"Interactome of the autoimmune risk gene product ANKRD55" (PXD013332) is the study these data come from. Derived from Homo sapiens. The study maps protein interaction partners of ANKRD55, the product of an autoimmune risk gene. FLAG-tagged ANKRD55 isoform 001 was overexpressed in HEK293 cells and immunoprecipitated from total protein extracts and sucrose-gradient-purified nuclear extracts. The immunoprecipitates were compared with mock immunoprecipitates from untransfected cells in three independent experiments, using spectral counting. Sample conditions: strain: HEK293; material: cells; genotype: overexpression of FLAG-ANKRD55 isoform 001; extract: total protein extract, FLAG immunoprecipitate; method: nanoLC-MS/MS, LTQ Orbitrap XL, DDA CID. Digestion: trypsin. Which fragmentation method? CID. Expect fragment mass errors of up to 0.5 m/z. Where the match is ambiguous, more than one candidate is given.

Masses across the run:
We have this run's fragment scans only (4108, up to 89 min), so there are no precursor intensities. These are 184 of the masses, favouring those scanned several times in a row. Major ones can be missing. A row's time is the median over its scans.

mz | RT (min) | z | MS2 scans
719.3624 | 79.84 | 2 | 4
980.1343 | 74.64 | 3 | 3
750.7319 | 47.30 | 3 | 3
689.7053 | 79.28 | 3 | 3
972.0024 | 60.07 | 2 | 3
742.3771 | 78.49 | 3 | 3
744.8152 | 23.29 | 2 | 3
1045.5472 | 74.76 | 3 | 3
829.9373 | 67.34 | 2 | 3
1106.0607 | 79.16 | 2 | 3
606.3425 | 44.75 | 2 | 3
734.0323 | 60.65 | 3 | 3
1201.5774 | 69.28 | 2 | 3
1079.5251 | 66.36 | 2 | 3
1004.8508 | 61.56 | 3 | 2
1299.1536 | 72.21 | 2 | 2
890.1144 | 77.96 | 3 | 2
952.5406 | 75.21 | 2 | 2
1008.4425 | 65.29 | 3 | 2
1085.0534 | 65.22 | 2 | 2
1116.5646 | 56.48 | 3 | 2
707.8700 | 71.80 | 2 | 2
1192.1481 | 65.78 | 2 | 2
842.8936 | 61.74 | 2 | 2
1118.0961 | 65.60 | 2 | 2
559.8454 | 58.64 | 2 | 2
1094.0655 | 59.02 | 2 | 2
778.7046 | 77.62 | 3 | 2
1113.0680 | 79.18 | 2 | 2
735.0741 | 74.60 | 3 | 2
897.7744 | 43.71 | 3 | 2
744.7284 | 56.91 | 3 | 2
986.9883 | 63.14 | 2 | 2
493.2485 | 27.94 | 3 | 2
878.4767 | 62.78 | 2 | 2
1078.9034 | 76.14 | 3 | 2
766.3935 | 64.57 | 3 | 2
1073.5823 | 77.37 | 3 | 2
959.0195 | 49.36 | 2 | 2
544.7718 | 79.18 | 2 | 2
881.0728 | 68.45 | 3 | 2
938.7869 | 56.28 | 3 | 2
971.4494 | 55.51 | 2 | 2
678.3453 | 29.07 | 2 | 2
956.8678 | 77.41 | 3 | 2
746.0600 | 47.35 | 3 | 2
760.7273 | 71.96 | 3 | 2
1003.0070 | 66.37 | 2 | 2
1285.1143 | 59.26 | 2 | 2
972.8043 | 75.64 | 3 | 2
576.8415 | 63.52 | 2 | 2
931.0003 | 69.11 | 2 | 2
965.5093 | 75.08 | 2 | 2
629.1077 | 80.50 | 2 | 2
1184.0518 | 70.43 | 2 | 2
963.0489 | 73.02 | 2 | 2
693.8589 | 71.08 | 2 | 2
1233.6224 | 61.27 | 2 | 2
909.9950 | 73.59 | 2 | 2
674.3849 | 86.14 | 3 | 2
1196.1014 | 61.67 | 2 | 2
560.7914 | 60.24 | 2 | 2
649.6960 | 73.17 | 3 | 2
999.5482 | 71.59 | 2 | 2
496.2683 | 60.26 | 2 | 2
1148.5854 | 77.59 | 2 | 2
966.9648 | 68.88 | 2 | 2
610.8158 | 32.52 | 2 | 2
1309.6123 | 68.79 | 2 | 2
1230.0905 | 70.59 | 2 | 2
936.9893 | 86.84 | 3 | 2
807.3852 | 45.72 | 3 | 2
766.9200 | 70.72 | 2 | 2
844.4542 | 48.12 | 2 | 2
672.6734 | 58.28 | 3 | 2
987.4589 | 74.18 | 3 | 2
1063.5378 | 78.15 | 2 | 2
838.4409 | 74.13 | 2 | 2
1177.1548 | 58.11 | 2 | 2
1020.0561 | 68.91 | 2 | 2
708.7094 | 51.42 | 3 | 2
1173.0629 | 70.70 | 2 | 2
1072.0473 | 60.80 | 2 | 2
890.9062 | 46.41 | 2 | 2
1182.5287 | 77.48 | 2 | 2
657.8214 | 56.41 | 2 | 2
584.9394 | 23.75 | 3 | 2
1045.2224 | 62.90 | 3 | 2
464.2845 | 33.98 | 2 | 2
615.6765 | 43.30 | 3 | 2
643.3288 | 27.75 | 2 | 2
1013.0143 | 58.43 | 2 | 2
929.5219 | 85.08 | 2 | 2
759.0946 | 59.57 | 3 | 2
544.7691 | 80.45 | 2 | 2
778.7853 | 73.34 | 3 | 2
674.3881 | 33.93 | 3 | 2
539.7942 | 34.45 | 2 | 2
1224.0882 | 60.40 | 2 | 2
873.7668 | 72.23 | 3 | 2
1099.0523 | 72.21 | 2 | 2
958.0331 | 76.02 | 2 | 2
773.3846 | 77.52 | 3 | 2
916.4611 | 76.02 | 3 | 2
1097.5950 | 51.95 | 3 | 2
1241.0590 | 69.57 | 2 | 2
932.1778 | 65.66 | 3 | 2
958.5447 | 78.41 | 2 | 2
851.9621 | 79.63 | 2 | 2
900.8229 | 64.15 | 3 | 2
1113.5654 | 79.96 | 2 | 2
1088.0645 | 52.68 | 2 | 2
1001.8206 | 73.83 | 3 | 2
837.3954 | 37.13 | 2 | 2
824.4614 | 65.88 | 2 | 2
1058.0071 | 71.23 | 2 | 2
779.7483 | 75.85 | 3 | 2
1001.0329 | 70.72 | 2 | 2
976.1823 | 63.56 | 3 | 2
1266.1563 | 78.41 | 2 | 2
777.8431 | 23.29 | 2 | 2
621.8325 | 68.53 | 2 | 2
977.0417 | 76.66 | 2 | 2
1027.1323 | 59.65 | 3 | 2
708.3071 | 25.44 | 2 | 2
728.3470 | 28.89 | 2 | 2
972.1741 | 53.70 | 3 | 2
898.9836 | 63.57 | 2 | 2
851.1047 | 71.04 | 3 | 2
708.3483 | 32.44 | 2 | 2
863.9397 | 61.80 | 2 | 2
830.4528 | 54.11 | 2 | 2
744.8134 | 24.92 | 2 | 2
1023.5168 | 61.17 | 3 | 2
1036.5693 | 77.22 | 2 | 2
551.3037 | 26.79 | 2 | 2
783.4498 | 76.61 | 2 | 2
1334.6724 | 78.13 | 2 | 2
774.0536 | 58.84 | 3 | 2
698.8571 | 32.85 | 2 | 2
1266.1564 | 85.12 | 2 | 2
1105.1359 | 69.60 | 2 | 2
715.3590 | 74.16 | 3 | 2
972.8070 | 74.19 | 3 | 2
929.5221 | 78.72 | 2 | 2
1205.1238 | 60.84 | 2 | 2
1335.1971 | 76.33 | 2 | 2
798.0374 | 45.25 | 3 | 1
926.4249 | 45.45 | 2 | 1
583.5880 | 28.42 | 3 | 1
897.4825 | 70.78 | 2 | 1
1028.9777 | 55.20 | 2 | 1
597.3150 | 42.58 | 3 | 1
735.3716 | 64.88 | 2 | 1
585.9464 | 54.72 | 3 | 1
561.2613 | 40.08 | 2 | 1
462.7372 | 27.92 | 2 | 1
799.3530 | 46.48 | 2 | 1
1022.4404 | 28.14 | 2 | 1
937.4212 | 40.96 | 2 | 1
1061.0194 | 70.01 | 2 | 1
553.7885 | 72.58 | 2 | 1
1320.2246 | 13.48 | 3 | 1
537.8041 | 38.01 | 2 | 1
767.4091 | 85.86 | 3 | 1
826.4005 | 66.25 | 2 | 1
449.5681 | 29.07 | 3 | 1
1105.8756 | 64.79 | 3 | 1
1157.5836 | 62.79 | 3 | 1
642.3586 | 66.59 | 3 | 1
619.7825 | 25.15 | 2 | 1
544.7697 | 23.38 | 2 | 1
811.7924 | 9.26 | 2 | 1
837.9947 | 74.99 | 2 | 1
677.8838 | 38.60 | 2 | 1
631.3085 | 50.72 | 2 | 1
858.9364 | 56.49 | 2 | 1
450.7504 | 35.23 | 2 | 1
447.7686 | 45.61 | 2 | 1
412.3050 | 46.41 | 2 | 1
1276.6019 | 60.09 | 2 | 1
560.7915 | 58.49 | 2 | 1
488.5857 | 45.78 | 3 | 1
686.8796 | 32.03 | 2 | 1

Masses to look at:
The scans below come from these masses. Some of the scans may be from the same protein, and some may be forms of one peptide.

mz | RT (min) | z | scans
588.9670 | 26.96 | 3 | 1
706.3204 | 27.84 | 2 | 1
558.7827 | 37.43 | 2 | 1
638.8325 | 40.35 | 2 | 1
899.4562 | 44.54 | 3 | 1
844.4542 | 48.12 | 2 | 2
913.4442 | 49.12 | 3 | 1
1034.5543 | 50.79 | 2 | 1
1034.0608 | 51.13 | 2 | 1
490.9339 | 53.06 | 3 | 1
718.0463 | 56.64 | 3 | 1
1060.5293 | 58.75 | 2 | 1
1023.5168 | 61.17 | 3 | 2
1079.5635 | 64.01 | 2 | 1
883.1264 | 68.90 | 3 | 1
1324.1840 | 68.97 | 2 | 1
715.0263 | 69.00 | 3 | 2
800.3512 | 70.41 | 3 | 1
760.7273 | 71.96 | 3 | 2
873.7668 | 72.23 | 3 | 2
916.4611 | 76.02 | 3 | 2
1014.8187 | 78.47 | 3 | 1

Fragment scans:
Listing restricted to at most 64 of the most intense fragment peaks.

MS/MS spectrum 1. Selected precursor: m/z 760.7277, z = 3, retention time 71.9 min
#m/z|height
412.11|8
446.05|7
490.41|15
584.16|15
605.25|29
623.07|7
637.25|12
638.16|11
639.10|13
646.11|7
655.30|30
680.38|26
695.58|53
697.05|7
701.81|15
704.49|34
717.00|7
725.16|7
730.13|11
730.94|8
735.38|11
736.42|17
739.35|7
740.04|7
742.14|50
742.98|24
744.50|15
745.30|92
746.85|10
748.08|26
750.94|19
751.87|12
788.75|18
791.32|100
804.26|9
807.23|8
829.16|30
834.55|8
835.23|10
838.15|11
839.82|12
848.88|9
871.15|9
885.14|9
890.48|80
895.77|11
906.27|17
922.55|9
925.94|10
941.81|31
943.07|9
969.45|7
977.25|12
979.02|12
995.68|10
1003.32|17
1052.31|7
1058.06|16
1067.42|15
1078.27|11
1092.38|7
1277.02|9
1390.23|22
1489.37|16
Fragment ions:
* 791.32 = y7
* 745.30 = b15(2+)
* 890.48 = y8
* 695.58 = b14(2+)
* 742.14 = b8
* 704.49 = y6
* 655.30 = b7
* 605.25 = y5
* 742.98 = b8 isotope
* 788.75 = b16(2+)
* 736.42 = b15-H2O(2+)
* 1003.32 = y9
* 490.41 = y4
* 1067.42 = b21(2+)
* 584.16 = b6
* 639.10 = b13(2+)
* 637.25 = b7-H2O
* 895.77 = b18(2+)
* 848.88 = y16(2+)
* 412.11 = b4
* 446.05 = y8(2+)
* 725.16 = b8-NH3
Proposed sequence: INALTAASEAAC(+47.98)LIVSVDETIK
Conf.: 0.85
Protein: T-complex protein 1 subunit eta (CCT7, Q99832)

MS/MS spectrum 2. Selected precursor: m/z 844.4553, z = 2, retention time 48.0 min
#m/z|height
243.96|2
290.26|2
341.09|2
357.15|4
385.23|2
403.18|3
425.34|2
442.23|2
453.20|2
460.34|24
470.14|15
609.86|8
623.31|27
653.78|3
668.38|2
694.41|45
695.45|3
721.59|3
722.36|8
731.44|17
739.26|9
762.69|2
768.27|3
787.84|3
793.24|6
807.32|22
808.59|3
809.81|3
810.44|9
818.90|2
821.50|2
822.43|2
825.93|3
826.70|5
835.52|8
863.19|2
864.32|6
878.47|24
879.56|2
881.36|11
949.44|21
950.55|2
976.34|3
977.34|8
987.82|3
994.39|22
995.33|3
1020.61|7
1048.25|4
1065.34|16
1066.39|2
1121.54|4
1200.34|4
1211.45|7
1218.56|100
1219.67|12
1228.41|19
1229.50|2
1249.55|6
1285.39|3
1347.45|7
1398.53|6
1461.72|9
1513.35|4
Fragment ions:
* 1218.56 = y12
* 694.41 = y6
* 623.31 = y5
* 878.47 = y8
* 460.34 = y4
* 994.39 = b10
* 807.32 = y7
* 949.44 = y9
* 1228.41 = b12
* 731.44 = y14(2+)
* 1065.34 = b11
* 470.14 = b4
* 1219.67 = y12 isotope
* 881.36 = b9
* 1461.72 = y14
* 810.44 = b8
* 739.26 = b7
* 609.86 = y12(2+)
* 722.36 = b7-NH3
* 835.52 = p-H2O(2+)
* 977.34 = b10-NH3
* 1020.61 = y10
* 1211.45 = b12-NH3
* 1398.53 = b14
* 793.24 = b8-NH3
* 864.32 = b9-NH3
* 1121.54 = y11
* 995.33 = b10 isotope
* 976.34 = b10-H2O
* 695.45 = y6 isotope
* 403.18 = y3
* 787.84 = y15(2+)
* 950.55 = y9 isotope
* 453.20 = b4-NH3
* 879.56 = y8 isotope
* 1066.39 = b11 isotope
* 1229.50 = b12 isotope
* 668.38 = b6
* 290.26 = y2
* 385.23 = y3-H2O
* 341.09 = b3
* 863.19 = b9-H2O
Proposed sequence: IINEPTAAAIAYGLDR
Conf.: 0.99
Protein: Heat shock 70 kDa protein 1A (HSPA1A, P0DMV8) (or a close relative)

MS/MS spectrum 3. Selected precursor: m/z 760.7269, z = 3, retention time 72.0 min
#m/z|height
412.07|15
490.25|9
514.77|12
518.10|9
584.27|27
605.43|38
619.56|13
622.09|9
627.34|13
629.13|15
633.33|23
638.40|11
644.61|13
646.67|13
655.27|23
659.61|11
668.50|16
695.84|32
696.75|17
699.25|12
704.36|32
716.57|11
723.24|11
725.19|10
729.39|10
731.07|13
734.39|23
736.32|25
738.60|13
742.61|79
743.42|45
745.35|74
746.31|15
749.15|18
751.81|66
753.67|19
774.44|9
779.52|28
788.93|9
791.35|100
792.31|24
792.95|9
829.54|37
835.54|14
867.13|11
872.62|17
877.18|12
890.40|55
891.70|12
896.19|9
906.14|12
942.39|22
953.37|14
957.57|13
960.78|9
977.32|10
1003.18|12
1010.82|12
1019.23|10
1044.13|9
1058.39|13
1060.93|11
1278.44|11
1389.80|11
Same precursor as scan 1 and at about the same time. Shared peaks include scan 1's b15(2+), b16(2+), b18(2+), y4, y5, y6, y7 and y8.
Fragment ions:
* 791.35 = y7
* 745.35 = b15(2+)
* 890.40 = y8
* 605.43 = y5
* 829.54 = b17-H2O(2+)
* 695.84 = b14(2+)
* 704.36 = y6
* 584.27 = b6
* 736.32 = b15-H2O(2+)
* 792.31 = y7 isotope
* 655.27 = b7
* 942.39 = b10
* 627.34 = a7
* 490.25 = y4
* 896.19 = b18(2+)
* 788.93 = b16(2+)
Proposed sequence: INALTAASEAAC(+47.98)LIVSVDETIK
Conf.: 0.85
Protein: T-complex protein 1 subunit eta (CCT7, Q99832)

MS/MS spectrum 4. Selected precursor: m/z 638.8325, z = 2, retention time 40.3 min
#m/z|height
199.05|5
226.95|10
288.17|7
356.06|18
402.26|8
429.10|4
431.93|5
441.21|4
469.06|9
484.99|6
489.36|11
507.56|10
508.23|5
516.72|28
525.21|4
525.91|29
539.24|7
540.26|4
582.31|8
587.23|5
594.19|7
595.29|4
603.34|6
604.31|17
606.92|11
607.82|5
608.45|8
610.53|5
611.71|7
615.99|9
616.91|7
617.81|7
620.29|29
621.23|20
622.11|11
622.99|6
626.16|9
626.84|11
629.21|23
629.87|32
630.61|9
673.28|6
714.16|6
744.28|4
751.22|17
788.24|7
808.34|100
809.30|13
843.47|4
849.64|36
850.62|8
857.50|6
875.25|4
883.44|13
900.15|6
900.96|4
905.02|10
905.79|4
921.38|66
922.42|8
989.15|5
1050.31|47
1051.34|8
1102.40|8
Fragment ions:
* 808.34 = y7
* 921.38 = y8
* 1050.31 = y9
* 629.87 = p-H2O(2+)
* 525.91 = y9(2+) or b5
* 516.72 = y9-H2O(2+)
* 356.06 = b3
* 604.31 = y5
* 751.22 = y6
* 809.30 = y7 isotope
* 489.36 = y4
* 226.95 = b2
* 469.06 = b4
* 922.42 = y8 isotope
* 1102.40 = b10
* 1051.34 = y9 isotope
* 402.26 = y3
* 582.31 = y10(2+)
* 288.17 = y2
* 788.24 = b7
* 673.28 = b6
* 989.15 = b9
* 587.23 = y5-NH3
* 508.23 = b5-H2O
* 199.05 = a2
* 875.25 = b8
* 441.21 = a4
Proposed sequence: LLELGM(+15.99)DSNLR
Conf.: 0.99
Protein: Ankyrin repeat domain-containing protein 55 (ANKRD55, Q3KP44)

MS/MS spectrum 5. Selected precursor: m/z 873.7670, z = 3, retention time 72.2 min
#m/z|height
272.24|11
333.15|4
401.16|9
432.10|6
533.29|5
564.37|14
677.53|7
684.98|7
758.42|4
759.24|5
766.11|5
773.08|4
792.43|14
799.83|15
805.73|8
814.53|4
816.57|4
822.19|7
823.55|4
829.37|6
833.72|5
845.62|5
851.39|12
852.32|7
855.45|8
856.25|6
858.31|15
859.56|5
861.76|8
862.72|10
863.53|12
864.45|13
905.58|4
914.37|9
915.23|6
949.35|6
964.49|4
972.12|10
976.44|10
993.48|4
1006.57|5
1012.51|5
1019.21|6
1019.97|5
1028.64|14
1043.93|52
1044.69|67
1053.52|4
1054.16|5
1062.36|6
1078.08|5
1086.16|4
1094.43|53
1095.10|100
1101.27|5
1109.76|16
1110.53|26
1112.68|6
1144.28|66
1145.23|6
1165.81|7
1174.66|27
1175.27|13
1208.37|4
Fragment ions:
* 1144.28 = y19(2+)
* 1094.43 = y18(2+)
* 1043.93 = y17(2+)
* 1174.66 = b20(2+)
* 1110.53 = b19(2+)
* 792.43 = y6
* 1028.64 = b18(2+)
* 564.37 = y4
* 863.53 = y7
* 272.24 = y2
* 976.44 = y8
* 972.12 = b17(2+)
* 914.37 = b16(2+)
* 401.16 = y3
* 684.98 = b12(2+)
* 677.53 = y5
* 533.29 = b5
* 758.42 = b13(2+)
* 1208.37 = y20(2+)
* 905.58 = b16-H2O(2+)
* 333.15 = b3
Proposed sequence: FGQVTPM(+15.99)EVDILFQLADLYEPR with a sodium ion in place of a proton (+21.982 Da); the site is not settled
Conf.: 0.90
Protein: Electrogenic aspartate/glutamate antiporter SLC25A13, mitochondrial (SLC25A13, Q9UJS0)

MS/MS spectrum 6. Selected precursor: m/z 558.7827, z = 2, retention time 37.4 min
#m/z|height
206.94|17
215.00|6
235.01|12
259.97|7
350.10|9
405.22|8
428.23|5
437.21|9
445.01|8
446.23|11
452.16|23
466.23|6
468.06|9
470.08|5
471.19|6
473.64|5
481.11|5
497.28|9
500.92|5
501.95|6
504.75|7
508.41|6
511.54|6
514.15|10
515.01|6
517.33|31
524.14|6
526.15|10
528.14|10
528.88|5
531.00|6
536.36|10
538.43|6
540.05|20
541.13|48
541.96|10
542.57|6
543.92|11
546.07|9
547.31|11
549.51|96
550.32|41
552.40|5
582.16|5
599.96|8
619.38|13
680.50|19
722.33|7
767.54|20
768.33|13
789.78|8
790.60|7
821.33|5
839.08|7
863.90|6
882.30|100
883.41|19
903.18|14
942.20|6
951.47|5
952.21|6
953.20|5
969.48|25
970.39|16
Fragment ions:
* 882.30 = y8
* 549.51 = p-H2O(2+)
* 517.33 = y5
* 969.48 = y9
* 767.54 = y7
* 680.50 = y6
* 883.41 = y8 isotope
* 206.94 = a2
* 235.01 = b2
* 446.23 = y4
* 350.10 = b3
* 437.21 = b4
* 259.97 = y2
* 951.47 = y9-H2O
* 428.23 = y4-H2O
* 582.16 = b5-H2O
Proposed sequence: FSDSYASVIK
Conf.: 0.99
Protein: CTP synthase 1 (CTPS1, P17812)

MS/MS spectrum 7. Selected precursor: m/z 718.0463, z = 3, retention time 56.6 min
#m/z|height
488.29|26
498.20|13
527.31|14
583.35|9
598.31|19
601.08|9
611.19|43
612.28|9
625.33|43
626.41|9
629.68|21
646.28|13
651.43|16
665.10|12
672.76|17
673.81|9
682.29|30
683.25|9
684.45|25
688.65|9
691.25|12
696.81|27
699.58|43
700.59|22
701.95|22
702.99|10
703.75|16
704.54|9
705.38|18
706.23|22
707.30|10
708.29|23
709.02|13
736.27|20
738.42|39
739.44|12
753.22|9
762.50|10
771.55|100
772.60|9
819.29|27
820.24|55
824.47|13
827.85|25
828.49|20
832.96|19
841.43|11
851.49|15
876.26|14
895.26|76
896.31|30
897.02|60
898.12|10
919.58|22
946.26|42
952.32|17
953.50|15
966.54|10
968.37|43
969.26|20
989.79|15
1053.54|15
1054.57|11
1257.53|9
Fragment ions:
* 771.55 = y15(2+)
* 625.33 = y5
* 611.19 = b5
* 946.26 = y18(2+)
* 738.42 = y6
* 682.29 = b6
* 488.29 = y4
* 827.85 = y16(2+)
* 708.29 = b14(2+)
* 832.96 = b16(2+)
* 651.43 = b13(2+)
* 851.49 = y7
* 1053.54 = y9
* 527.31 = y9(2+)
* 824.47 = b8
* 498.20 = b4
* 739.44 = y6 isotope
* 665.10 = y12(2+)
* 1054.57 = y9 isotope
* 966.54 = y8
* 612.28 = b5 isotope
* 626.41 = y5 isotope
* 683.25 = b6 isotope
* 601.08 = y10(2+)
Proposed sequence: TC(+57.02)VHIAAAAGFSDIIHELAR
Conf.: 0.90
Protein: Ankyrin repeat domain-containing protein 55 (ANKRD55, Q3KP44)

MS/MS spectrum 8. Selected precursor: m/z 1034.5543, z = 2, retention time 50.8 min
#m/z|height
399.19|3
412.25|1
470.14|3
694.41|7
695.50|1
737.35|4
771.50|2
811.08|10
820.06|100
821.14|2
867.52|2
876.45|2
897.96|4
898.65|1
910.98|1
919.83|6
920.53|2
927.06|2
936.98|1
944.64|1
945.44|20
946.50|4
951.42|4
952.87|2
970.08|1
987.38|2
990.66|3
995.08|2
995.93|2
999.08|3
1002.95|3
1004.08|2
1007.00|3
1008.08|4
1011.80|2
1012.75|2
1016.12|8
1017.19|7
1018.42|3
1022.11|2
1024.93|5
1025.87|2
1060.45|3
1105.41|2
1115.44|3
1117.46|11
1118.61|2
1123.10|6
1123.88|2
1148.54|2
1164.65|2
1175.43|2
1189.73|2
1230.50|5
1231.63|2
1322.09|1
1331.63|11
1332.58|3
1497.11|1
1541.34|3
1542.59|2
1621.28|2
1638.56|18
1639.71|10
Fragment ions:
* 820.06 = y15(2+)
* 945.44 = y8
* 1331.63 = y12
* 1117.46 = y10
* 811.08 = y15-H2O(2+)
* 919.83 = y17(2+)
* 1230.50 = y11
* 737.35 = b7
* 946.50 = y8 isotope
* 951.42 = b9
* 1060.45 = y9
* 1332.58 = y12 isotope
* 399.19 = y3
* 470.14 = y4
* 876.45 = y16(2+)
* 1118.61 = y10 isotope
* 1231.63 = y11 isotope
Proposed sequence: TQSLPPITLGN(+0.98)NFLTASHR
Conf.: 0.85
Protein: Ankyrin repeat domain-containing protein 55 (ANKRD55, Q3KP44)

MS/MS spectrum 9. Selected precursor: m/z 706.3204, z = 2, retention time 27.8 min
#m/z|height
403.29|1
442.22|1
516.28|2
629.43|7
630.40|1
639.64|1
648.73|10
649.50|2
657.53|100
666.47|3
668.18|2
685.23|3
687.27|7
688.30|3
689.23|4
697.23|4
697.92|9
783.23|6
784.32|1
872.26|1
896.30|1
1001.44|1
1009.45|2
Fragment ions:
* 657.53 = p-H3PO4(2+)
* 629.43 = y5
* 783.23 = b6
* 697.23 = p-H2O(2+)
* 685.23 = b6-H3PO4
* 668.18 = b5
* 516.28 = y4
* 630.40 = y5 isotope
* 784.32 = b6 isotope
* 896.30 = b7
* 442.22 = b4-H3PO4
Proposed sequence: S(+79.97)RSEQDLLNNR
Conf.: 0.50
Close rivals: SRS(+79.97)EQDLLNNR, 0.45
These differ only in where the modification sits.
Protein: Ankyrin repeat domain-containing protein 55 (ANKRD55, Q3KP44)

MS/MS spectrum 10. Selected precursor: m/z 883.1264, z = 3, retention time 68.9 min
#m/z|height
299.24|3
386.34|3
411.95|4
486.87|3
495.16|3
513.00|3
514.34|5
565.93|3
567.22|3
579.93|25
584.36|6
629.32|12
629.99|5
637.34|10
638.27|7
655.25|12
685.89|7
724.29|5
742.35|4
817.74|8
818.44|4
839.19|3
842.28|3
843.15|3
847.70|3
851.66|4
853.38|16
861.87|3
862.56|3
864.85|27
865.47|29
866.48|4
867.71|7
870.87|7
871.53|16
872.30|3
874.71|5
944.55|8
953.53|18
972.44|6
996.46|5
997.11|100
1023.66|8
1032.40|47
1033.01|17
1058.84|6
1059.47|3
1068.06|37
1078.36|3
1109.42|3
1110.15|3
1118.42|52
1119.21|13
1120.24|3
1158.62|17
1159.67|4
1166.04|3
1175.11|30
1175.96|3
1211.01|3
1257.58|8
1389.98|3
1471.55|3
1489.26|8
Relative to scan 1, the neutral mass is about 367.20 Da heavier. Shared peaks include that scan's b6 and b7. Moved by the same mass, divided by the ion's charge: scan 1's y5 to 972.44 (y8 here), y7 to 1158.62 (y10 here), y8 to 1257.58 (y11 here), y8(2+) to 629.32 (y11(2+) here), y16(2+) to 1032.40 (y19(2+) here).
Fragment ions:
* 997.11 = y18(2+)
* 1118.42 = y21(2+)
* 1032.40 = y19(2+)
* 1068.06 = y20(2+)
* 1175.11 = y22(2+)
* 579.93 = y10(2+)
* 953.53 = y17(2+)
* 1158.62 = y10
* 871.53 = b9
* 853.38 = y15(2+) or b9-H2O
* 655.25 = b7
* 629.32 = y11(2+)
* 637.34 = b7-H2O
* 1023.66 = y19-H2O(2+)
* 944.55 = y17-H2O(2+)
* 1257.58 = y11
* 685.89 = y12(2+)
* 972.44 = y8
* 584.36 = b6
* 724.29 = b8-H2O
* 514.34 = y4
* 996.46 = b11-NH3
* 1159.67 = y10 isotope
* 486.87 = y8(2+)
* 299.24 = b3
* 567.22 = b6-NH3
Proposed sequence: INALTAASEAAC(+47.98)LIVSVDETIKNPR
Conf.: 0.85
Protein: T-complex protein 1 subunit eta (CCT7, Q99832)

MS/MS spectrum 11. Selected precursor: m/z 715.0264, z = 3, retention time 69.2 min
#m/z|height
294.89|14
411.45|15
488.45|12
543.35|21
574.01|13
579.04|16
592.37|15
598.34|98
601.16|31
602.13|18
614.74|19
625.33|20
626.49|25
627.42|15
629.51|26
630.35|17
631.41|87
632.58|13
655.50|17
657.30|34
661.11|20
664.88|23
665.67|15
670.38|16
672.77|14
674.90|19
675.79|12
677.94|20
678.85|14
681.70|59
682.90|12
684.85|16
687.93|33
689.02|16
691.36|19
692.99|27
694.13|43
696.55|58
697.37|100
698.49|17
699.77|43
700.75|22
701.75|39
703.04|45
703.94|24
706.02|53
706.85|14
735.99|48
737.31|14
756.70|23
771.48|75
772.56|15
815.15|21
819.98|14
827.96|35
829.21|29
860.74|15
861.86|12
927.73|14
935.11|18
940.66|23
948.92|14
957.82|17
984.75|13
Compared with scan 7, the neutral mass is about 9.06 Da lighter. Shared peaks include that scan's y4, y5, y10(2+), y12(2+), y15(2+) and y16(2+).
Fragment ions:
* 598.34 = y17(3+)
* 631.41 = y18(3+)
* 771.48 = y15(2+)
* 681.70 = y19(3+)
* 735.99 = y14(2+)
* 827.96 = y16(2+)
* 657.30 = b19(3+)
* 601.16 = y10(2+)
* 629.51 = y11(2+)
* 664.88 = y12(2+)
* 625.33 = y5
* 488.45 = y4
Proposed sequence: TC(+47.98)VHIAAAAGFSDIIHELAR
Conf.: 0.85
Protein: Ankyrin repeat domain-containing protein 55 (ANKRD55, Q3KP44)

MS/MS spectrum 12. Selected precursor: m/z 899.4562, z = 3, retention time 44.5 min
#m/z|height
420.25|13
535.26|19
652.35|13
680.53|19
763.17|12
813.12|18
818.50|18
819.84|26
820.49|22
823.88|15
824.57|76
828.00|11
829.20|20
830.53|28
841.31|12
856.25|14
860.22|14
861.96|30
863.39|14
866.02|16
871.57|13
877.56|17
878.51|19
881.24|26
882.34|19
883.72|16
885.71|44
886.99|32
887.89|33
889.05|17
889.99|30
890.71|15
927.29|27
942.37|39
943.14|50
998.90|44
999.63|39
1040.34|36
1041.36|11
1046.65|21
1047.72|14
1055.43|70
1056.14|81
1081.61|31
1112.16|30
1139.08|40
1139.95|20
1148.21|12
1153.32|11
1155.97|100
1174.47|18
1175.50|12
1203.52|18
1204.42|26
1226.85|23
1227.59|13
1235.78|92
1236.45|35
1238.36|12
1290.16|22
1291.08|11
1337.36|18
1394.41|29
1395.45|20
Fragment ions:
* 1155.97 = y21(2+)
* 1235.78 = y22(2+)
* 1055.43 = y19(2+)
* 885.71 = b16(2+)
* 998.90 = y18(2+)
* 1139.08 = b20(2+)
* 942.37 = y17(2+) or b17(2+)
* 1040.34 = y9
* 1081.61 = b19(2+)
* 1112.16 = y20(2+)
* 861.96 = y23(3+)
* 1394.41 = y13
* 830.53 = y15(2+)
* 927.29 = y8
* 819.84 = b15-H2O(2+)
* 829.20 = b15(2+)
* 1395.45 = y13 isotope
* 680.53 = b12(2+)
* 535.26 = y5
* 1203.52 = b21(2+)
* 1174.47 = b10
* 1337.36 = y12
* 813.12 = y7
* 420.25 = y4
* 1175.50 = b10 isotope
* 1153.32 = y10
* 1041.36 = y9 isotope
Proposed sequence: ILC(+57.02)SIILSHHQGPSIINYDDESGK
Conf.: 0.90
Protein: Ankyrin repeat domain-containing protein 55 (ANKRD55, Q3KP44)

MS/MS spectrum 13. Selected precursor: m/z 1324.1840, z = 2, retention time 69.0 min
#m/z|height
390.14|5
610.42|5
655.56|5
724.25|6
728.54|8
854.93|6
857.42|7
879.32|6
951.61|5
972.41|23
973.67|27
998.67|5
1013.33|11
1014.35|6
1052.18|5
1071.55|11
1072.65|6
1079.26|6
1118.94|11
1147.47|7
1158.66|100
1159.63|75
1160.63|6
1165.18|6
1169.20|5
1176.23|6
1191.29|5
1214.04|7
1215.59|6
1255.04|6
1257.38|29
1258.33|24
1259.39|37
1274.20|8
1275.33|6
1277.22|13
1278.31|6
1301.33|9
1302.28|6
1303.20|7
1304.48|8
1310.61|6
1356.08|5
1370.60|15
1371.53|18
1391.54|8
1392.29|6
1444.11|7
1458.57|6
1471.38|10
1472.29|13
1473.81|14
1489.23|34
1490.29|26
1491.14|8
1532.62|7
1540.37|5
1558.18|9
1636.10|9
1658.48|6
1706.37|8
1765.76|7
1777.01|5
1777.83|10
The same neutral mass as scan 10, in a different charge state and at about the same time. Shared peaks include that scan's y8, y10 and y11.
Fragment ions:
* 1158.66 = y10
* 1159.63 = y10 isotope
* 1259.39 = b13-H2O
* 1257.38 = y11
* 1258.33 = y11 isotope
* 972.41 = y8
* 1370.60 = y12
* 1277.22 = b13
* 1013.33 = b11
* 1118.94 = y21(2+)
* 1071.55 = y9
* 728.54 = y6
* 857.42 = y7
* 1147.47 = b12-NH3
* 1278.31 = b13 isotope
* 724.25 = b8-H2O
* 1072.65 = y9 isotope
* 1014.35 = b11 isotope
Proposed sequence: INALTAASEAAC(+47.98)LIVSVDETIKNPR
Conf.: 0.85
Protein: T-complex protein 1 subunit eta (CCT7, Q99832)

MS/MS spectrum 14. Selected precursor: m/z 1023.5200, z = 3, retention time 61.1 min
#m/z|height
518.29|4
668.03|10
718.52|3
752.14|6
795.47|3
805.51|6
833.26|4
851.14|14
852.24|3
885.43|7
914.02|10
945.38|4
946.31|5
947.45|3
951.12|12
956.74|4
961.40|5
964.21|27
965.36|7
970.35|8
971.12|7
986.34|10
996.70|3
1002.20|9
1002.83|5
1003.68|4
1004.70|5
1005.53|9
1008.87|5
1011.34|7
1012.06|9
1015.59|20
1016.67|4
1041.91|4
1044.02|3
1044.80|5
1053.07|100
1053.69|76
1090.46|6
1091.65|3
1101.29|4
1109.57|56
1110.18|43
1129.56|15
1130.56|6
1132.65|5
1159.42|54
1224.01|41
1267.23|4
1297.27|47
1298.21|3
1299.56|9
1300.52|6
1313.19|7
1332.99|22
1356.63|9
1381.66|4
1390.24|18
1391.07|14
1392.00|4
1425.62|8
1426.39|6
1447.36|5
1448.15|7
Fragment ions:
* 1053.07 = y20(2+)
* 1109.57 = y21(2+)
* 1159.42 = y22(2+)
* 1297.27 = y24(2+)
* 1224.01 = y23(2+)
* 964.21 = b9
* 1332.99 = y25(2+)
* 1015.59 = y9
* 1390.24 = y26(2+)
* 1129.56 = y10
* 851.14 = b8
* 914.02 = b18(2+)
* 1299.56 = y12
* 970.35 = b19(2+)
* 1425.62 = y27(2+)
* 885.43 = b17(2+)
* 965.36 = b9 isotope
* 1300.52 = y12 isotope
* 1130.56 = y10 isotope
* 752.14 = b7
* 946.31 = b9-H2O
* 1132.65 = b22(2+)
* 833.26 = b8-H2O
* 1016.67 = y9 isotope
* 518.29 = y4
* 947.45 = b9-H2O isotope
* 852.24 = b8 isotope
Proposed sequence: AFADAM(+15.99)EVIPSTLAENAGLNPISTVTELR with a sodium ion in place of a proton (+21.982 Da) (unlocalised)
Conf.: 0.90
Protein: T-complex protein 1 subunit delta (CCT4, P50991)

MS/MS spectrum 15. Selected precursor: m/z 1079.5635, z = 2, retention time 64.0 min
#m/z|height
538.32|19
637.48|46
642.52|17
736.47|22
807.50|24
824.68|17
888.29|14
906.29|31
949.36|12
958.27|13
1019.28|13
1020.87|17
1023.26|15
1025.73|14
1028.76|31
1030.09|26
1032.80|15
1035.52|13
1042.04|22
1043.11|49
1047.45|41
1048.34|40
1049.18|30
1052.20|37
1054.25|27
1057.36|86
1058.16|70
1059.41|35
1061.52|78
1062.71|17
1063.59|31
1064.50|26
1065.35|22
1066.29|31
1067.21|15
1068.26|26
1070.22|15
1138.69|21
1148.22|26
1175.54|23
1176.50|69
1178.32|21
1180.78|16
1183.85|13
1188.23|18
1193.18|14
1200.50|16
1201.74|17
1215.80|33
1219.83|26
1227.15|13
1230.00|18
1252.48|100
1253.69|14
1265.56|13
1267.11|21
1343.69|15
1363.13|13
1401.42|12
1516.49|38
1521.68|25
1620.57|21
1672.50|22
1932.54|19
Fragment ions:
* 1252.48 = y11
* 637.48 = y5
* 1516.49 = y13
* 906.29 = b8
* 1521.68 = b14
* 807.50 = y7
* 736.47 = y6
* 1672.50 = y15
* 1620.57 = b15
* 538.32 = y4
* 1070.22 = p-H2O(2+)
* 888.29 = b8-H2O
Proposed sequence: KPFLGVC(+47.98)LGM(+15.99)QLAVVEFSR
Conf.: 0.85
Protein: CTP synthase 1 (CTPS1, P17812)

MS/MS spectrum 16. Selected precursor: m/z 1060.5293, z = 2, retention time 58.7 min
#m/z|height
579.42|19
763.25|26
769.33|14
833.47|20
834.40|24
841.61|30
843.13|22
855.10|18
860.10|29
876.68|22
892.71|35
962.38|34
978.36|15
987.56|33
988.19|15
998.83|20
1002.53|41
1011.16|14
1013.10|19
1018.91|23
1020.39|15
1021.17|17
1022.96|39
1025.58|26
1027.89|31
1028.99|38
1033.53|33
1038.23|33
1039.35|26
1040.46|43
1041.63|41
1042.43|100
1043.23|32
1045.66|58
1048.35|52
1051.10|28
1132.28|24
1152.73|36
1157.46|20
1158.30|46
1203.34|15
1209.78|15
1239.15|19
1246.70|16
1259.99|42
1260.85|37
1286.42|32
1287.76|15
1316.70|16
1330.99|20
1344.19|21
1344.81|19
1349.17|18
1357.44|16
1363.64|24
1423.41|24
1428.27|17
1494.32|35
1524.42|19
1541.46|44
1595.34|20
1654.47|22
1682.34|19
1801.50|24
Fragment ions:
* 1158.30 = b12
* 1541.46 = b16
* 1494.32 = y15
* 962.38 = y9
* 1286.42 = b13
* 860.10 = b8
* 763.25 = y7
* 1423.41 = y14
* 1801.50 = b18
* 1132.28 = y11
* 834.40 = y8
* 1654.47 = b17
* 843.13 = b8-NH3
* 1524.42 = b16-NH3
* 1428.27 = b15
* 1357.44 = b14
* 988.19 = b10
* 1203.34 = y12
Proposed sequence: NPDEAVAYGAAVQAAILM(+15.99)GDK
Conf.: 0.99
Protein: Heat shock 70 kDa protein 1A (HSPA1A, P0DMV8) (or a close relative)

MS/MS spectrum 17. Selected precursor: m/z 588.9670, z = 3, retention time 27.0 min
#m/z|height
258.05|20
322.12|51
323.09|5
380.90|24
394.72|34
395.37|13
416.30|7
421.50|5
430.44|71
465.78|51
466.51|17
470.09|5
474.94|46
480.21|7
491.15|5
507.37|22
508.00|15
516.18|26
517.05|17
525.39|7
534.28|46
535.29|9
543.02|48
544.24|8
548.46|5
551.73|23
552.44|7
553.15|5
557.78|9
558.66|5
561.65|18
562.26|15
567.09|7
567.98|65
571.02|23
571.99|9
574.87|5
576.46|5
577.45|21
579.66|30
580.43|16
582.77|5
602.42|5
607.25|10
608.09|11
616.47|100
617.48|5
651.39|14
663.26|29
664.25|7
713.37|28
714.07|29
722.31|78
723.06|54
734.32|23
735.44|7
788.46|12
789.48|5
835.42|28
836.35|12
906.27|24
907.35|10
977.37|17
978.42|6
Fragment ions:
* 616.47 = b12(2+)
* 722.31 = b14(2+)
* 430.44 = b8(2+)
* 465.78 = b9(2+)
* 322.12 = y2
* 543.02 = b11-H2O(2+)
* 534.28 = y4
* 394.72 = b7(2+)
* 663.26 = y5
* 835.42 = y7
* 713.37 = b14-H2O(2+)
* 516.18 = y4-H2O or b10(2+)
* 906.27 = y8
* 551.73 = b11(2+)
* 734.32 = y6
* 507.37 = b10-H2O(2+)
* 977.37 = y9
* 651.39 = b6
* 836.35 = y7 isotope
* 788.46 = b7
* 907.35 = y8 isotope
* 535.29 = y4 isotope
* 557.78 = y10(2+)
* 735.44 = y6 isotope
* 664.25 = y5 isotope
* 978.42 = y9 isotope
* 789.48 = b7 isotope
Proposed sequence: NGRLPLHAATAEPDM(+15.99)R
Conf.: 0.99
Protein: Ankyrin repeat domain-containing protein 55 (ANKRD55, Q3KP44)

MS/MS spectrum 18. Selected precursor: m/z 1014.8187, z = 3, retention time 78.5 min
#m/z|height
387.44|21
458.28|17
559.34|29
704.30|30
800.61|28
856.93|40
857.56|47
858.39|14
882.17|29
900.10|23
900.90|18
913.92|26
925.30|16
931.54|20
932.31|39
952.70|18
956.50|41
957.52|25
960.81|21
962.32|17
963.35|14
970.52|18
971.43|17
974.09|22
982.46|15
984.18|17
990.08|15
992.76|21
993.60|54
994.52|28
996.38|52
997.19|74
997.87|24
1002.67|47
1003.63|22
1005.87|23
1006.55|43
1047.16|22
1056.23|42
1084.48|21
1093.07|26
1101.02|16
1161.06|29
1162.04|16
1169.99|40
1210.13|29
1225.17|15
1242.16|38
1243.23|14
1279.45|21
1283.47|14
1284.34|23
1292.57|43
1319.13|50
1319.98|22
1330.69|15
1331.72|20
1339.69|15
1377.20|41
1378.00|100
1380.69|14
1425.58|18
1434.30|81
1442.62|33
Fragment ions:
* 1378.00 = b27(2+)
* 1434.30 = b28(2+)
* 1319.13 = b26-H2O(2+)
* 857.56 = y8
* 1292.57 = b25(2+)
* 956.50 = y9
* 1169.99 = y22(2+)
* 856.93 = b16(2+)
* 932.31 = b9
* 1242.16 = b24(2+)
* 1442.62 = b13
* 704.30 = b7
* 559.34 = y5
* 882.17 = y17(2+)
* 1210.13 = y23-H2O(2+)
* 800.61 = y16(2+)
* 1093.07 = b21(2+)
* 1279.45 = b12
* 931.54 = y18(2+)
* 458.28 = y4
* 858.39 = y8 isotope
* 1283.47 = y24(2+) or b25-H2O(2+)
Proposed sequence: GDSSEEVDLTM(+15.99)VYQAASNGDVNALTAVIR as its M+1 isotope
Conf.: 0.45
Close rivals: GDSSEEVDLTM(+15.99)VYQAASN(+0.98)GDVNALTAVIR, 0.40
The extra dalton could be deamidation or an isotope peak.
Protein: Ankyrin repeat domain-containing protein 55 (ANKRD55, Q3KP44)

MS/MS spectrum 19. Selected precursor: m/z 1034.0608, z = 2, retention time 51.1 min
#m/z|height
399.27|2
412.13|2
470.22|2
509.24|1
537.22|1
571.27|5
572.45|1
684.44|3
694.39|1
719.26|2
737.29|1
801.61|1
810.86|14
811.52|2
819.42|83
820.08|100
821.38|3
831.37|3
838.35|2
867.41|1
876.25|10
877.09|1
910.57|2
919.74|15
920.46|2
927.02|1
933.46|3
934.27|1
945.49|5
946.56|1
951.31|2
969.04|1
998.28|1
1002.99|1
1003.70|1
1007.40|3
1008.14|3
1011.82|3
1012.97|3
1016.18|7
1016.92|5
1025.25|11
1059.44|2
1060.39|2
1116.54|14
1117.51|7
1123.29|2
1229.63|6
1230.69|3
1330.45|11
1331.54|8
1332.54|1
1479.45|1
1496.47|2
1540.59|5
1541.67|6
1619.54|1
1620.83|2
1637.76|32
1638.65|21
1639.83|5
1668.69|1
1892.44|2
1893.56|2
Against scan 8, the neutral mass is about 0.99 Da lighter. Shared peaks include scan 8's y3, y4, y8, y16(2+) and y17(2+).
Fragment ions:
* 819.42 = y15(2+)
* 1637.76 = y15
* 1638.65 = y15 isotope
* 919.74 = y17(2+)
* 1116.54 = y10
* 810.86 = y15-H2O(2+) or y15-NH3(2+)
* 1025.25 = p-H2O(2+)
* 1330.45 = y12
* 876.25 = y16(2+)
* 1331.54 = y12 isotope
* 1117.51 = y10 isotope
* 1229.63 = y11
* 571.27 = y5
* 945.49 = y8
* 933.46 = b9-H2O
* 1230.69 = y11 isotope
* 831.37 = y7
* 684.44 = y6
* 821.38 = b8-NH3
* 1620.83 = y15-NH3
* 910.57 = y17-H2O(2+)
* 838.35 = b8
* 412.13 = b4-H2O
* 1059.44 = y9
* 719.26 = b7-H2O
* 470.22 = y4
* 399.27 = y3
* 1060.39 = y9 isotope
* 572.45 = y5 isotope
* 946.56 = y8 isotope
* 934.27 = b9-H2O isotope
* 509.24 = b5-H2O
Proposed sequence: TQSLPPITLGNNFLTASHR
Conf.: 0.90
Protein: Ankyrin repeat domain-containing protein 55 (ANKRD55, Q3KP44)

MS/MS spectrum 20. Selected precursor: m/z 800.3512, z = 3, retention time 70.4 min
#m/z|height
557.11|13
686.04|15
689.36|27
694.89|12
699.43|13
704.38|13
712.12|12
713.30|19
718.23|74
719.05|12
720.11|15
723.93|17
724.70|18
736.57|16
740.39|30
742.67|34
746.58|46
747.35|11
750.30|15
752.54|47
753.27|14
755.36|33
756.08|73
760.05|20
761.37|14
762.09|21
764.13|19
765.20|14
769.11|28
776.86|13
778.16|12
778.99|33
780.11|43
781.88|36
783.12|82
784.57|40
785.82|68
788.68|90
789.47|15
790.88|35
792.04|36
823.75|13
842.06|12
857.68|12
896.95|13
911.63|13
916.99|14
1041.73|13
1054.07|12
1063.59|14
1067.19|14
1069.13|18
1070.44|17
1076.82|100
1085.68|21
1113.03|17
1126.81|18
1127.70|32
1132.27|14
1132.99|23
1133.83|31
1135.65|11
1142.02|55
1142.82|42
Fragment ions:
* 756.08 = b13(2+)
* 1070.44 = b19(2+)
* 699.43 = b7
* 1135.65 = y20(2+)
Proposed sequence: EVGDGLQDQM(+15.99)NC(+57.02)M(+15.99)MGALQELK
Conf.: 0.30
Close rivals: EVGDGLQDQMNC(+57.02)M(+15.99)M(+15.99)GALQELK, 0.15; EVGDGLQDQM(+15.99)NC(+57.02)MM(+15.99)GALQELK, 0.15
These differ only in where the modification sits.
Protein: PAK4-inhibitor INKA2 (INKA2, Q9NTI7), if the peptide is right

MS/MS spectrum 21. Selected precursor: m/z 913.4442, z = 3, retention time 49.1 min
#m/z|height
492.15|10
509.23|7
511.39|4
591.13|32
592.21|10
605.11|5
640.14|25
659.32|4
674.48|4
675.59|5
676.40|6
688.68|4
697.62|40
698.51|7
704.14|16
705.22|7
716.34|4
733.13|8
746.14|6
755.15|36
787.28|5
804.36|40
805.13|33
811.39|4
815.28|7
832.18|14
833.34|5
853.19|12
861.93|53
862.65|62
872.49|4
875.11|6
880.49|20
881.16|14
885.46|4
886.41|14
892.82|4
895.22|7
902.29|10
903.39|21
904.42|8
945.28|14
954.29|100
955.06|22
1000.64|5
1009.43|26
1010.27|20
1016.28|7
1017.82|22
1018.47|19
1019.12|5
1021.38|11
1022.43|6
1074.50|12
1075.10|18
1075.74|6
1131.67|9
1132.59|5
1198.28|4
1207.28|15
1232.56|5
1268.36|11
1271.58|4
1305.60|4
Fragment ions:
* 954.29 = y18(2+)
* 861.93 = y16(2+)
* 697.62 = y13(2+)
* 804.36 = y15(2+)
* 755.15 = y14(2+)
* 591.13 = b5
* 640.14 = y12(2+)
* 1017.82 = y19(2+)
* 903.39 = b8
* 880.49 = y24(3+)
* 704.14 = b6
* 1207.28 = y22(2+)
* 832.18 = b7
* 886.41 = b8-NH3
* 1074.50 = y20(2+)
* 1021.38 = y10
* 1268.36 = b23(2+)
* 592.21 = b5 isotope
* 1131.67 = y21(2+)
* 904.42 = b8 isotope
* 815.28 = b7-NH3
* 705.22 = b6 isotope
* 1016.28 = b9
* 1022.43 = y10 isotope
* 833.34 = b7 isotope
* 1232.56 = b22(2+)
* 811.39 = y8
* 1271.58 = y23(2+)
Proposed sequence: VPEC(+47.98)NLQALDVDDRTPLHWAAAAGK
Conf.: 0.85
Protein: Ankyrin repeat domain-containing protein 55 (ANKRD55, Q3KP44)

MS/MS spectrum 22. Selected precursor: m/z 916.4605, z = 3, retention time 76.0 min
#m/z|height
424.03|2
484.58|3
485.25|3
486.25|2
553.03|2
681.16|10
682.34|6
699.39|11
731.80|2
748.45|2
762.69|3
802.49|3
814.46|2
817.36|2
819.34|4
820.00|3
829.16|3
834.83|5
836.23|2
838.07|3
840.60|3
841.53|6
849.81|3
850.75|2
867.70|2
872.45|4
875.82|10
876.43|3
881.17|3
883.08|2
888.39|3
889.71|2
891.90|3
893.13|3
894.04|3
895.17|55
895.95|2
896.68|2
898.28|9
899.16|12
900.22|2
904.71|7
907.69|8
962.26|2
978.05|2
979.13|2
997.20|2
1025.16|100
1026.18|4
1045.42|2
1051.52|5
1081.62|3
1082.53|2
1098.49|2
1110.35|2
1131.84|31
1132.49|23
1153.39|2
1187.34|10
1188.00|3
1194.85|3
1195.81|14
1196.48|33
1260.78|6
Fragment ions:
* 1025.16 = y18(2+)
* 1196.48 = y21(2+)
* 1131.84 = y20(2+)
* 699.39 = b7
* 681.16 = b7-H2O
* 1187.34 = y21-H2O(2+)
* 875.82 = y16(2+)
* 1260.78 = y22(2+)
* 1081.62 = y19(2+)
* 485.25 = b5
* 1110.35 = b10
Proposed sequence: GGIEQTIC(+47.98)M(+15.99)LDGVFAFVLLDTANKK
Conf.: 0.25
Protein: Asparagine synthetase [glutamine-hydrolyzing] (ASNS, P08243), if the peptide is right

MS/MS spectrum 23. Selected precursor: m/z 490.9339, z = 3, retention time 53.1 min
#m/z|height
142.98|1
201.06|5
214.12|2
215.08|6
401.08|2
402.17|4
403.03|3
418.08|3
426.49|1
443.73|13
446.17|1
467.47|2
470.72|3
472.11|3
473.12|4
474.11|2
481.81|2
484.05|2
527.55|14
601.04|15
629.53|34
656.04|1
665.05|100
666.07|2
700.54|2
Against scan 7, this peptide measures about 681.34 Da lighter. Recurring here: that scan's y9(2+), y10(2+) and y12(2+).
Fragment ions:
* 665.05 = y12(2+)
* 629.53 = y11(2+)
* 601.04 = y10(2+)
* 527.55 = y9(2+)
* 443.73 = y12(3+)
* 418.08 = b5
* 700.54 = y13(2+)
Proposed sequence: AAAGFSDIIHELAR
Conf.: 0.90
Protein: Ankyrin repeat domain-containing protein 55 (ANKRD55, Q3KP44)

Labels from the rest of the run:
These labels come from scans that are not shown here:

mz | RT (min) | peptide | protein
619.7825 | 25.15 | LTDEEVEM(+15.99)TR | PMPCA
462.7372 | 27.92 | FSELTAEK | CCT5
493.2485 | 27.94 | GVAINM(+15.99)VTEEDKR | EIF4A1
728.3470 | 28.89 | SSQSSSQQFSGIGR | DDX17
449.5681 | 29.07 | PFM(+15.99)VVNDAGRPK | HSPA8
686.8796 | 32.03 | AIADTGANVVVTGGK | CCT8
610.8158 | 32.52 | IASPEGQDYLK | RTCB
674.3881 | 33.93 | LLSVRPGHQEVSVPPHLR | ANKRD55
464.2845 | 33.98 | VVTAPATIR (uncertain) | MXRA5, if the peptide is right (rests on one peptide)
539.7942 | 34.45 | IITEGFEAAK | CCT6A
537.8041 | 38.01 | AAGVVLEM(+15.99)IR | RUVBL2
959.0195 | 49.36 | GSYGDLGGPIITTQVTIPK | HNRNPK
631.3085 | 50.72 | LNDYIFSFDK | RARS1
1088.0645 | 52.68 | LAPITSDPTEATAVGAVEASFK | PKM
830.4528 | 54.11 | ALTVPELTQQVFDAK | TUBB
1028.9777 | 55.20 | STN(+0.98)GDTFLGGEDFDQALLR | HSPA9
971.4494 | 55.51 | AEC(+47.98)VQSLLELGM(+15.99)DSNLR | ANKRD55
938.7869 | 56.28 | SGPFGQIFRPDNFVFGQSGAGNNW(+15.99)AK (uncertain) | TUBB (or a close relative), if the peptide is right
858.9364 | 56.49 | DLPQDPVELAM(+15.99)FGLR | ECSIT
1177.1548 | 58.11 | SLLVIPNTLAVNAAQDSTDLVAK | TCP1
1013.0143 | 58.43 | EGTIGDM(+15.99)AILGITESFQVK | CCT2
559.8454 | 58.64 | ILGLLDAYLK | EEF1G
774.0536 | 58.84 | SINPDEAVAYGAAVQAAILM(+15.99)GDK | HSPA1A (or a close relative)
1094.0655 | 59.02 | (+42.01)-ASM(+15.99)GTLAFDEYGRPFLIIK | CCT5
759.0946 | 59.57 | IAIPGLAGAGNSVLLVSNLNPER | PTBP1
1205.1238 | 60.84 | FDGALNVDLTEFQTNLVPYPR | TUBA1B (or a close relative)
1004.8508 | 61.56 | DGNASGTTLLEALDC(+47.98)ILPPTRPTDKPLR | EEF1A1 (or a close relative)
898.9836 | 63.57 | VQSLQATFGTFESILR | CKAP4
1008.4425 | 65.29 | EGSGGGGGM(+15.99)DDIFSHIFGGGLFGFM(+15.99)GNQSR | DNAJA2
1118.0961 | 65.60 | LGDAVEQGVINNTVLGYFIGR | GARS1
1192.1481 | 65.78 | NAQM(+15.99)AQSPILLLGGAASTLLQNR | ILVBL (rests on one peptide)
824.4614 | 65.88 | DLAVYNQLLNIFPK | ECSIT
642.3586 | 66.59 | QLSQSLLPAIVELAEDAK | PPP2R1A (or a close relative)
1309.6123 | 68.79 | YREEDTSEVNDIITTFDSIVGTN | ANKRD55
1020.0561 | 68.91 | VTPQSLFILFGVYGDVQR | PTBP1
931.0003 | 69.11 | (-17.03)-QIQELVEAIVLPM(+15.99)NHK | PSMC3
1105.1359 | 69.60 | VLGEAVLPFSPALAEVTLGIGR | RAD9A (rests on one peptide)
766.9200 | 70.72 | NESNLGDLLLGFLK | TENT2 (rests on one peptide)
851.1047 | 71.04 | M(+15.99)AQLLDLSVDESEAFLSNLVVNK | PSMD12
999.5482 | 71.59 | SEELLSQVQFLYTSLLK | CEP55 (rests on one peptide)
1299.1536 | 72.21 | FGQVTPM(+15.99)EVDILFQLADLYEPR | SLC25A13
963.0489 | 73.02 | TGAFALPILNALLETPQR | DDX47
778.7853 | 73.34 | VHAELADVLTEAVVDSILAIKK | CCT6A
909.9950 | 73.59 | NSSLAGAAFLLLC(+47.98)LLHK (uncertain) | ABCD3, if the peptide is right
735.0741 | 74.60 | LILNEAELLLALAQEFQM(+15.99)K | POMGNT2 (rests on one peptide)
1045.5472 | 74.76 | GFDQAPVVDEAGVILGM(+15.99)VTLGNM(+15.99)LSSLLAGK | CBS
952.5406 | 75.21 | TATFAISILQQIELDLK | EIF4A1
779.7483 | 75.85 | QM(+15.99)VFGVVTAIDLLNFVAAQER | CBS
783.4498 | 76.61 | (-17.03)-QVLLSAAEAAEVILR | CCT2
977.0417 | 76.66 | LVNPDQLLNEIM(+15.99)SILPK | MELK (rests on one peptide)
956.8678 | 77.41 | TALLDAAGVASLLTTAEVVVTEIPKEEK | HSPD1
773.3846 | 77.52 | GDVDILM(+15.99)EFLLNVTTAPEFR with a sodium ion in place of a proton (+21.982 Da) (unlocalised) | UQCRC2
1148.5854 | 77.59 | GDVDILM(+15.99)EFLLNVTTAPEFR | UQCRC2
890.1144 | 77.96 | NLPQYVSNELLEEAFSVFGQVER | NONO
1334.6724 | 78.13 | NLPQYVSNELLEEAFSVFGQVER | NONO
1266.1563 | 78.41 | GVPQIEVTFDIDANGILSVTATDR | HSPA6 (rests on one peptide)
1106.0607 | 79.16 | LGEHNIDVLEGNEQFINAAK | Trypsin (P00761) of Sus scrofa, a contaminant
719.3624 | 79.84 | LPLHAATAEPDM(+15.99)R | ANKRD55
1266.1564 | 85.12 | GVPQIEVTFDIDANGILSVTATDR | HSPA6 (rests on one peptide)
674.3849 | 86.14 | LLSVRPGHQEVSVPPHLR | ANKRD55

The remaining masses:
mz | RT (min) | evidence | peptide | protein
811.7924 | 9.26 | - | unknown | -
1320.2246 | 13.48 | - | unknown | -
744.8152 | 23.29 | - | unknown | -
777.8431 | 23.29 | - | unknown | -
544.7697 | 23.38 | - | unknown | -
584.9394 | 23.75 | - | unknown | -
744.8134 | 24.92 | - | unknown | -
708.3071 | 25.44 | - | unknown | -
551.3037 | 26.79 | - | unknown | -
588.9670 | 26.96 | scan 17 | NGRLPLHAATAEPDM(+15.99)R | ANKRD55
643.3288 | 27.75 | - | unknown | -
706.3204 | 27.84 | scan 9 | S(+79.97)RSEQDLLNNR (site uncertain) | ANKRD55
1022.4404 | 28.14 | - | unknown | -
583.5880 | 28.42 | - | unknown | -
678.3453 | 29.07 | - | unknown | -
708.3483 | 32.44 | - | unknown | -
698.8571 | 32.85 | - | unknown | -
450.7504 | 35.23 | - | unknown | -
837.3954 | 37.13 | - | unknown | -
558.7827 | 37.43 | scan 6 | FSDSYASVIK | CTPS1
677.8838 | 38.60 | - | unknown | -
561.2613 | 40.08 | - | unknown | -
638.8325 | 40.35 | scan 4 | LLELGM(+15.99)DSNLR | ANKRD55
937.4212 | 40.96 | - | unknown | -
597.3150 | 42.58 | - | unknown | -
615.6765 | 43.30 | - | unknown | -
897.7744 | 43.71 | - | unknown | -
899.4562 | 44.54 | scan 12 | ILC(+57.02)SIILSHHQGPSIINYDDESGK | ANKRD55
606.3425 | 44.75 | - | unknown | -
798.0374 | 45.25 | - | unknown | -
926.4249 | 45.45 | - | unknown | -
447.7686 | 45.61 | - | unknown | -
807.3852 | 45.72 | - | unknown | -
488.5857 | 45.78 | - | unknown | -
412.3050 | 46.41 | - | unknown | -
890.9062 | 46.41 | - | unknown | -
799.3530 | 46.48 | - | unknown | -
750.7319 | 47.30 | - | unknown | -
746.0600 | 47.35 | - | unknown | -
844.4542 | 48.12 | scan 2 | IINEPTAAAIAYGLDR | HSPA1A (or a close relative)
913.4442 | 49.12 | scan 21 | VPEC(+47.98)NLQALDVDDRTPLHWAAAAGK | ANKRD55
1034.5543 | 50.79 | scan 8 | TQSLPPITLGN(+0.98)NFLTASHR | ANKRD55
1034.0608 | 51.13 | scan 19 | TQSLPPITLGNNFLTASHR | ANKRD55
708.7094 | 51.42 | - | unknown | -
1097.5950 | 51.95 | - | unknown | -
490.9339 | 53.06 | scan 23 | AAAGFSDIIHELAR | ANKRD55
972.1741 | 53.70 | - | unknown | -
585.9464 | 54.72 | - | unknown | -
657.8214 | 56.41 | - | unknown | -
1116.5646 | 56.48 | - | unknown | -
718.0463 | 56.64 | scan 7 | TC(+57.02)VHIAAAAGFSDIIHELAR | ANKRD55
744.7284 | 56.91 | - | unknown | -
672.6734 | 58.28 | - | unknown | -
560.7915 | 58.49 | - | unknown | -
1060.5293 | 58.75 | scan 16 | NPDEAVAYGAAVQAAILM(+15.99)GDK | HSPA1A (or a close relative)
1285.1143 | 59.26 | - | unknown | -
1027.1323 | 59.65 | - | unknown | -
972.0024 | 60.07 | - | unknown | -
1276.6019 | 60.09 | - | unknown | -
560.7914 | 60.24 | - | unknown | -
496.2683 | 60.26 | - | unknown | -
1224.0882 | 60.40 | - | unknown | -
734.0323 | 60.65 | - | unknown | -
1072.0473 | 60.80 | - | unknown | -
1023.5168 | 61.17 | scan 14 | AFADAM(+15.99)EVIPSTLAENAGLNPISTVTELR with a sodium ion in place of a proton (+21.982 Da); the site is not settled | CCT4
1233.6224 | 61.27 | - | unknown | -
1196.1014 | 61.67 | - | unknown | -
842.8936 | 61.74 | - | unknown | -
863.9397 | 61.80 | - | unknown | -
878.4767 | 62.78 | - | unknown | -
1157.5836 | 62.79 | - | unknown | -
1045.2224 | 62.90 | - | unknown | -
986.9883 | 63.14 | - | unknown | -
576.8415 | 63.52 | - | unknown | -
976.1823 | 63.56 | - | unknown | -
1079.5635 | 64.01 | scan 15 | KPFLGVC(+47.98)LGM(+15.99)QLAVVEFSR | CTPS1
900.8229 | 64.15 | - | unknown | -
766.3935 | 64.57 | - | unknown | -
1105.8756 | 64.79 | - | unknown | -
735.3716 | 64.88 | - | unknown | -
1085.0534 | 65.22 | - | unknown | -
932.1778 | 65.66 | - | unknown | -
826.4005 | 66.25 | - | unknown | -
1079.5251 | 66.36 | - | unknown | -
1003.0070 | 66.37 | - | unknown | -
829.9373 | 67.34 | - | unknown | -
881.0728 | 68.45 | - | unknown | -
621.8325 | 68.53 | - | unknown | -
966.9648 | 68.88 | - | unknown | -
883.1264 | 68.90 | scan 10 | INALTAASEAAC(+47.98)LIVSVDETIKNPR | CCT7
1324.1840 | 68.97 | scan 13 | INALTAASEAAC(+47.98)LIVSVDETIKNPR | CCT7
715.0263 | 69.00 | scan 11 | TC(+47.98)VHIAAAAGFSDIIHELAR | ANKRD55
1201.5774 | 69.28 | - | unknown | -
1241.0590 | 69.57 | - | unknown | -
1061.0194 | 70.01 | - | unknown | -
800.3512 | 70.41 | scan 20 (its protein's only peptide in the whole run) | EVGDGLQDQM(+15.99)NC(+57.02)M(+15.99)MGALQELK (only a guess) | INKA2, if the peptide is right (rests on one peptide)
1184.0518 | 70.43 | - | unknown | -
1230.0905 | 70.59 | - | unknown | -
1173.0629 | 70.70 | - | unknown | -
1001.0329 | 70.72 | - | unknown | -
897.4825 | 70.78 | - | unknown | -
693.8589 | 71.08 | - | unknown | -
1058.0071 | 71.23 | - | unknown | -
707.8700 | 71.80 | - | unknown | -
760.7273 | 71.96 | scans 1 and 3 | INALTAASEAAC(+47.98)LIVSVDETIK | CCT7
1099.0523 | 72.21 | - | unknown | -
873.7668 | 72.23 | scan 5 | FGQVTPM(+15.99)EVDILFQLADLYEPR, carrying a sodium ion in place of a proton (+21.982 Da) at an undetermined site | SLC25A13
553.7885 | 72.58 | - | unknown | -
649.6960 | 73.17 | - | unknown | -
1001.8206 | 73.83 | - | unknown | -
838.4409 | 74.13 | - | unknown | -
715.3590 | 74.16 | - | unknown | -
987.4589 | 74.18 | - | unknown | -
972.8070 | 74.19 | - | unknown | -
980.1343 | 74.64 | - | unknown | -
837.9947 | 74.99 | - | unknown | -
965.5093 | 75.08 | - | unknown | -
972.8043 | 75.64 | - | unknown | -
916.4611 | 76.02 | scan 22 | GGIEQTIC(+47.98)M(+15.99)LDGVFAFVLLDTANKK (only a guess) | ASNS, if the peptide is right
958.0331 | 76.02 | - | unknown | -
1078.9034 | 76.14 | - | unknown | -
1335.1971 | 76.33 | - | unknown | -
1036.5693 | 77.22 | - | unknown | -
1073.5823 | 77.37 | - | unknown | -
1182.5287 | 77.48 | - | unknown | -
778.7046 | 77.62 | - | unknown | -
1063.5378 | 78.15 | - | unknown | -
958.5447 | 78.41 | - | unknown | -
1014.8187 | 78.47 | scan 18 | GDSSEEVDLTM(+15.99)VYQAASNGDVNALTAVIR as its M+1 isotope (uncertain) | ANKRD55
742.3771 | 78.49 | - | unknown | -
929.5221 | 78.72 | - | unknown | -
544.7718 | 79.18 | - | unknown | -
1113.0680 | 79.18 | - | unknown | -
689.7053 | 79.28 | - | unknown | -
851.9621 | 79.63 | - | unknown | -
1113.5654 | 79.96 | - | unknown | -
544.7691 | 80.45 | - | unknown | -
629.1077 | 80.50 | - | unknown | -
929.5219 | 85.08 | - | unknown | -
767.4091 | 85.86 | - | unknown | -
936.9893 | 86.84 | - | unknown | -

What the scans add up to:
- Scans 1, 3, 10 and 13: 2 peptides of T-complex protein 1 subunit eta (CCT7, Q99832). These scans cover residues 500-524 of its 543 residues.
- Scans 2 and 16: 2 peptides of Heat shock 70 kDa protein 1A (HSPA1A, P0DMV8). These scans cover residues 172-187 and 364-384 of its 641 residues. Each could also come from a close relative.
- Scans 4, 7, 8, 9, 11, 12, 17, 18, 19, 21 and 23: 9 peptides of Ankyrin repeat domain-containing protein 55 (ANKRD55, Q3KP44). These scans cover residues 20-48, 126-141, 209-277, 284-294, 434-452 and 473-483 of its 614 residues.
- Scans 6 and 15: 2 peptides of CTP synthase 1 (CTPS1, P17812). These scans cover residues 310-319 and 393-411 of its 591 residues.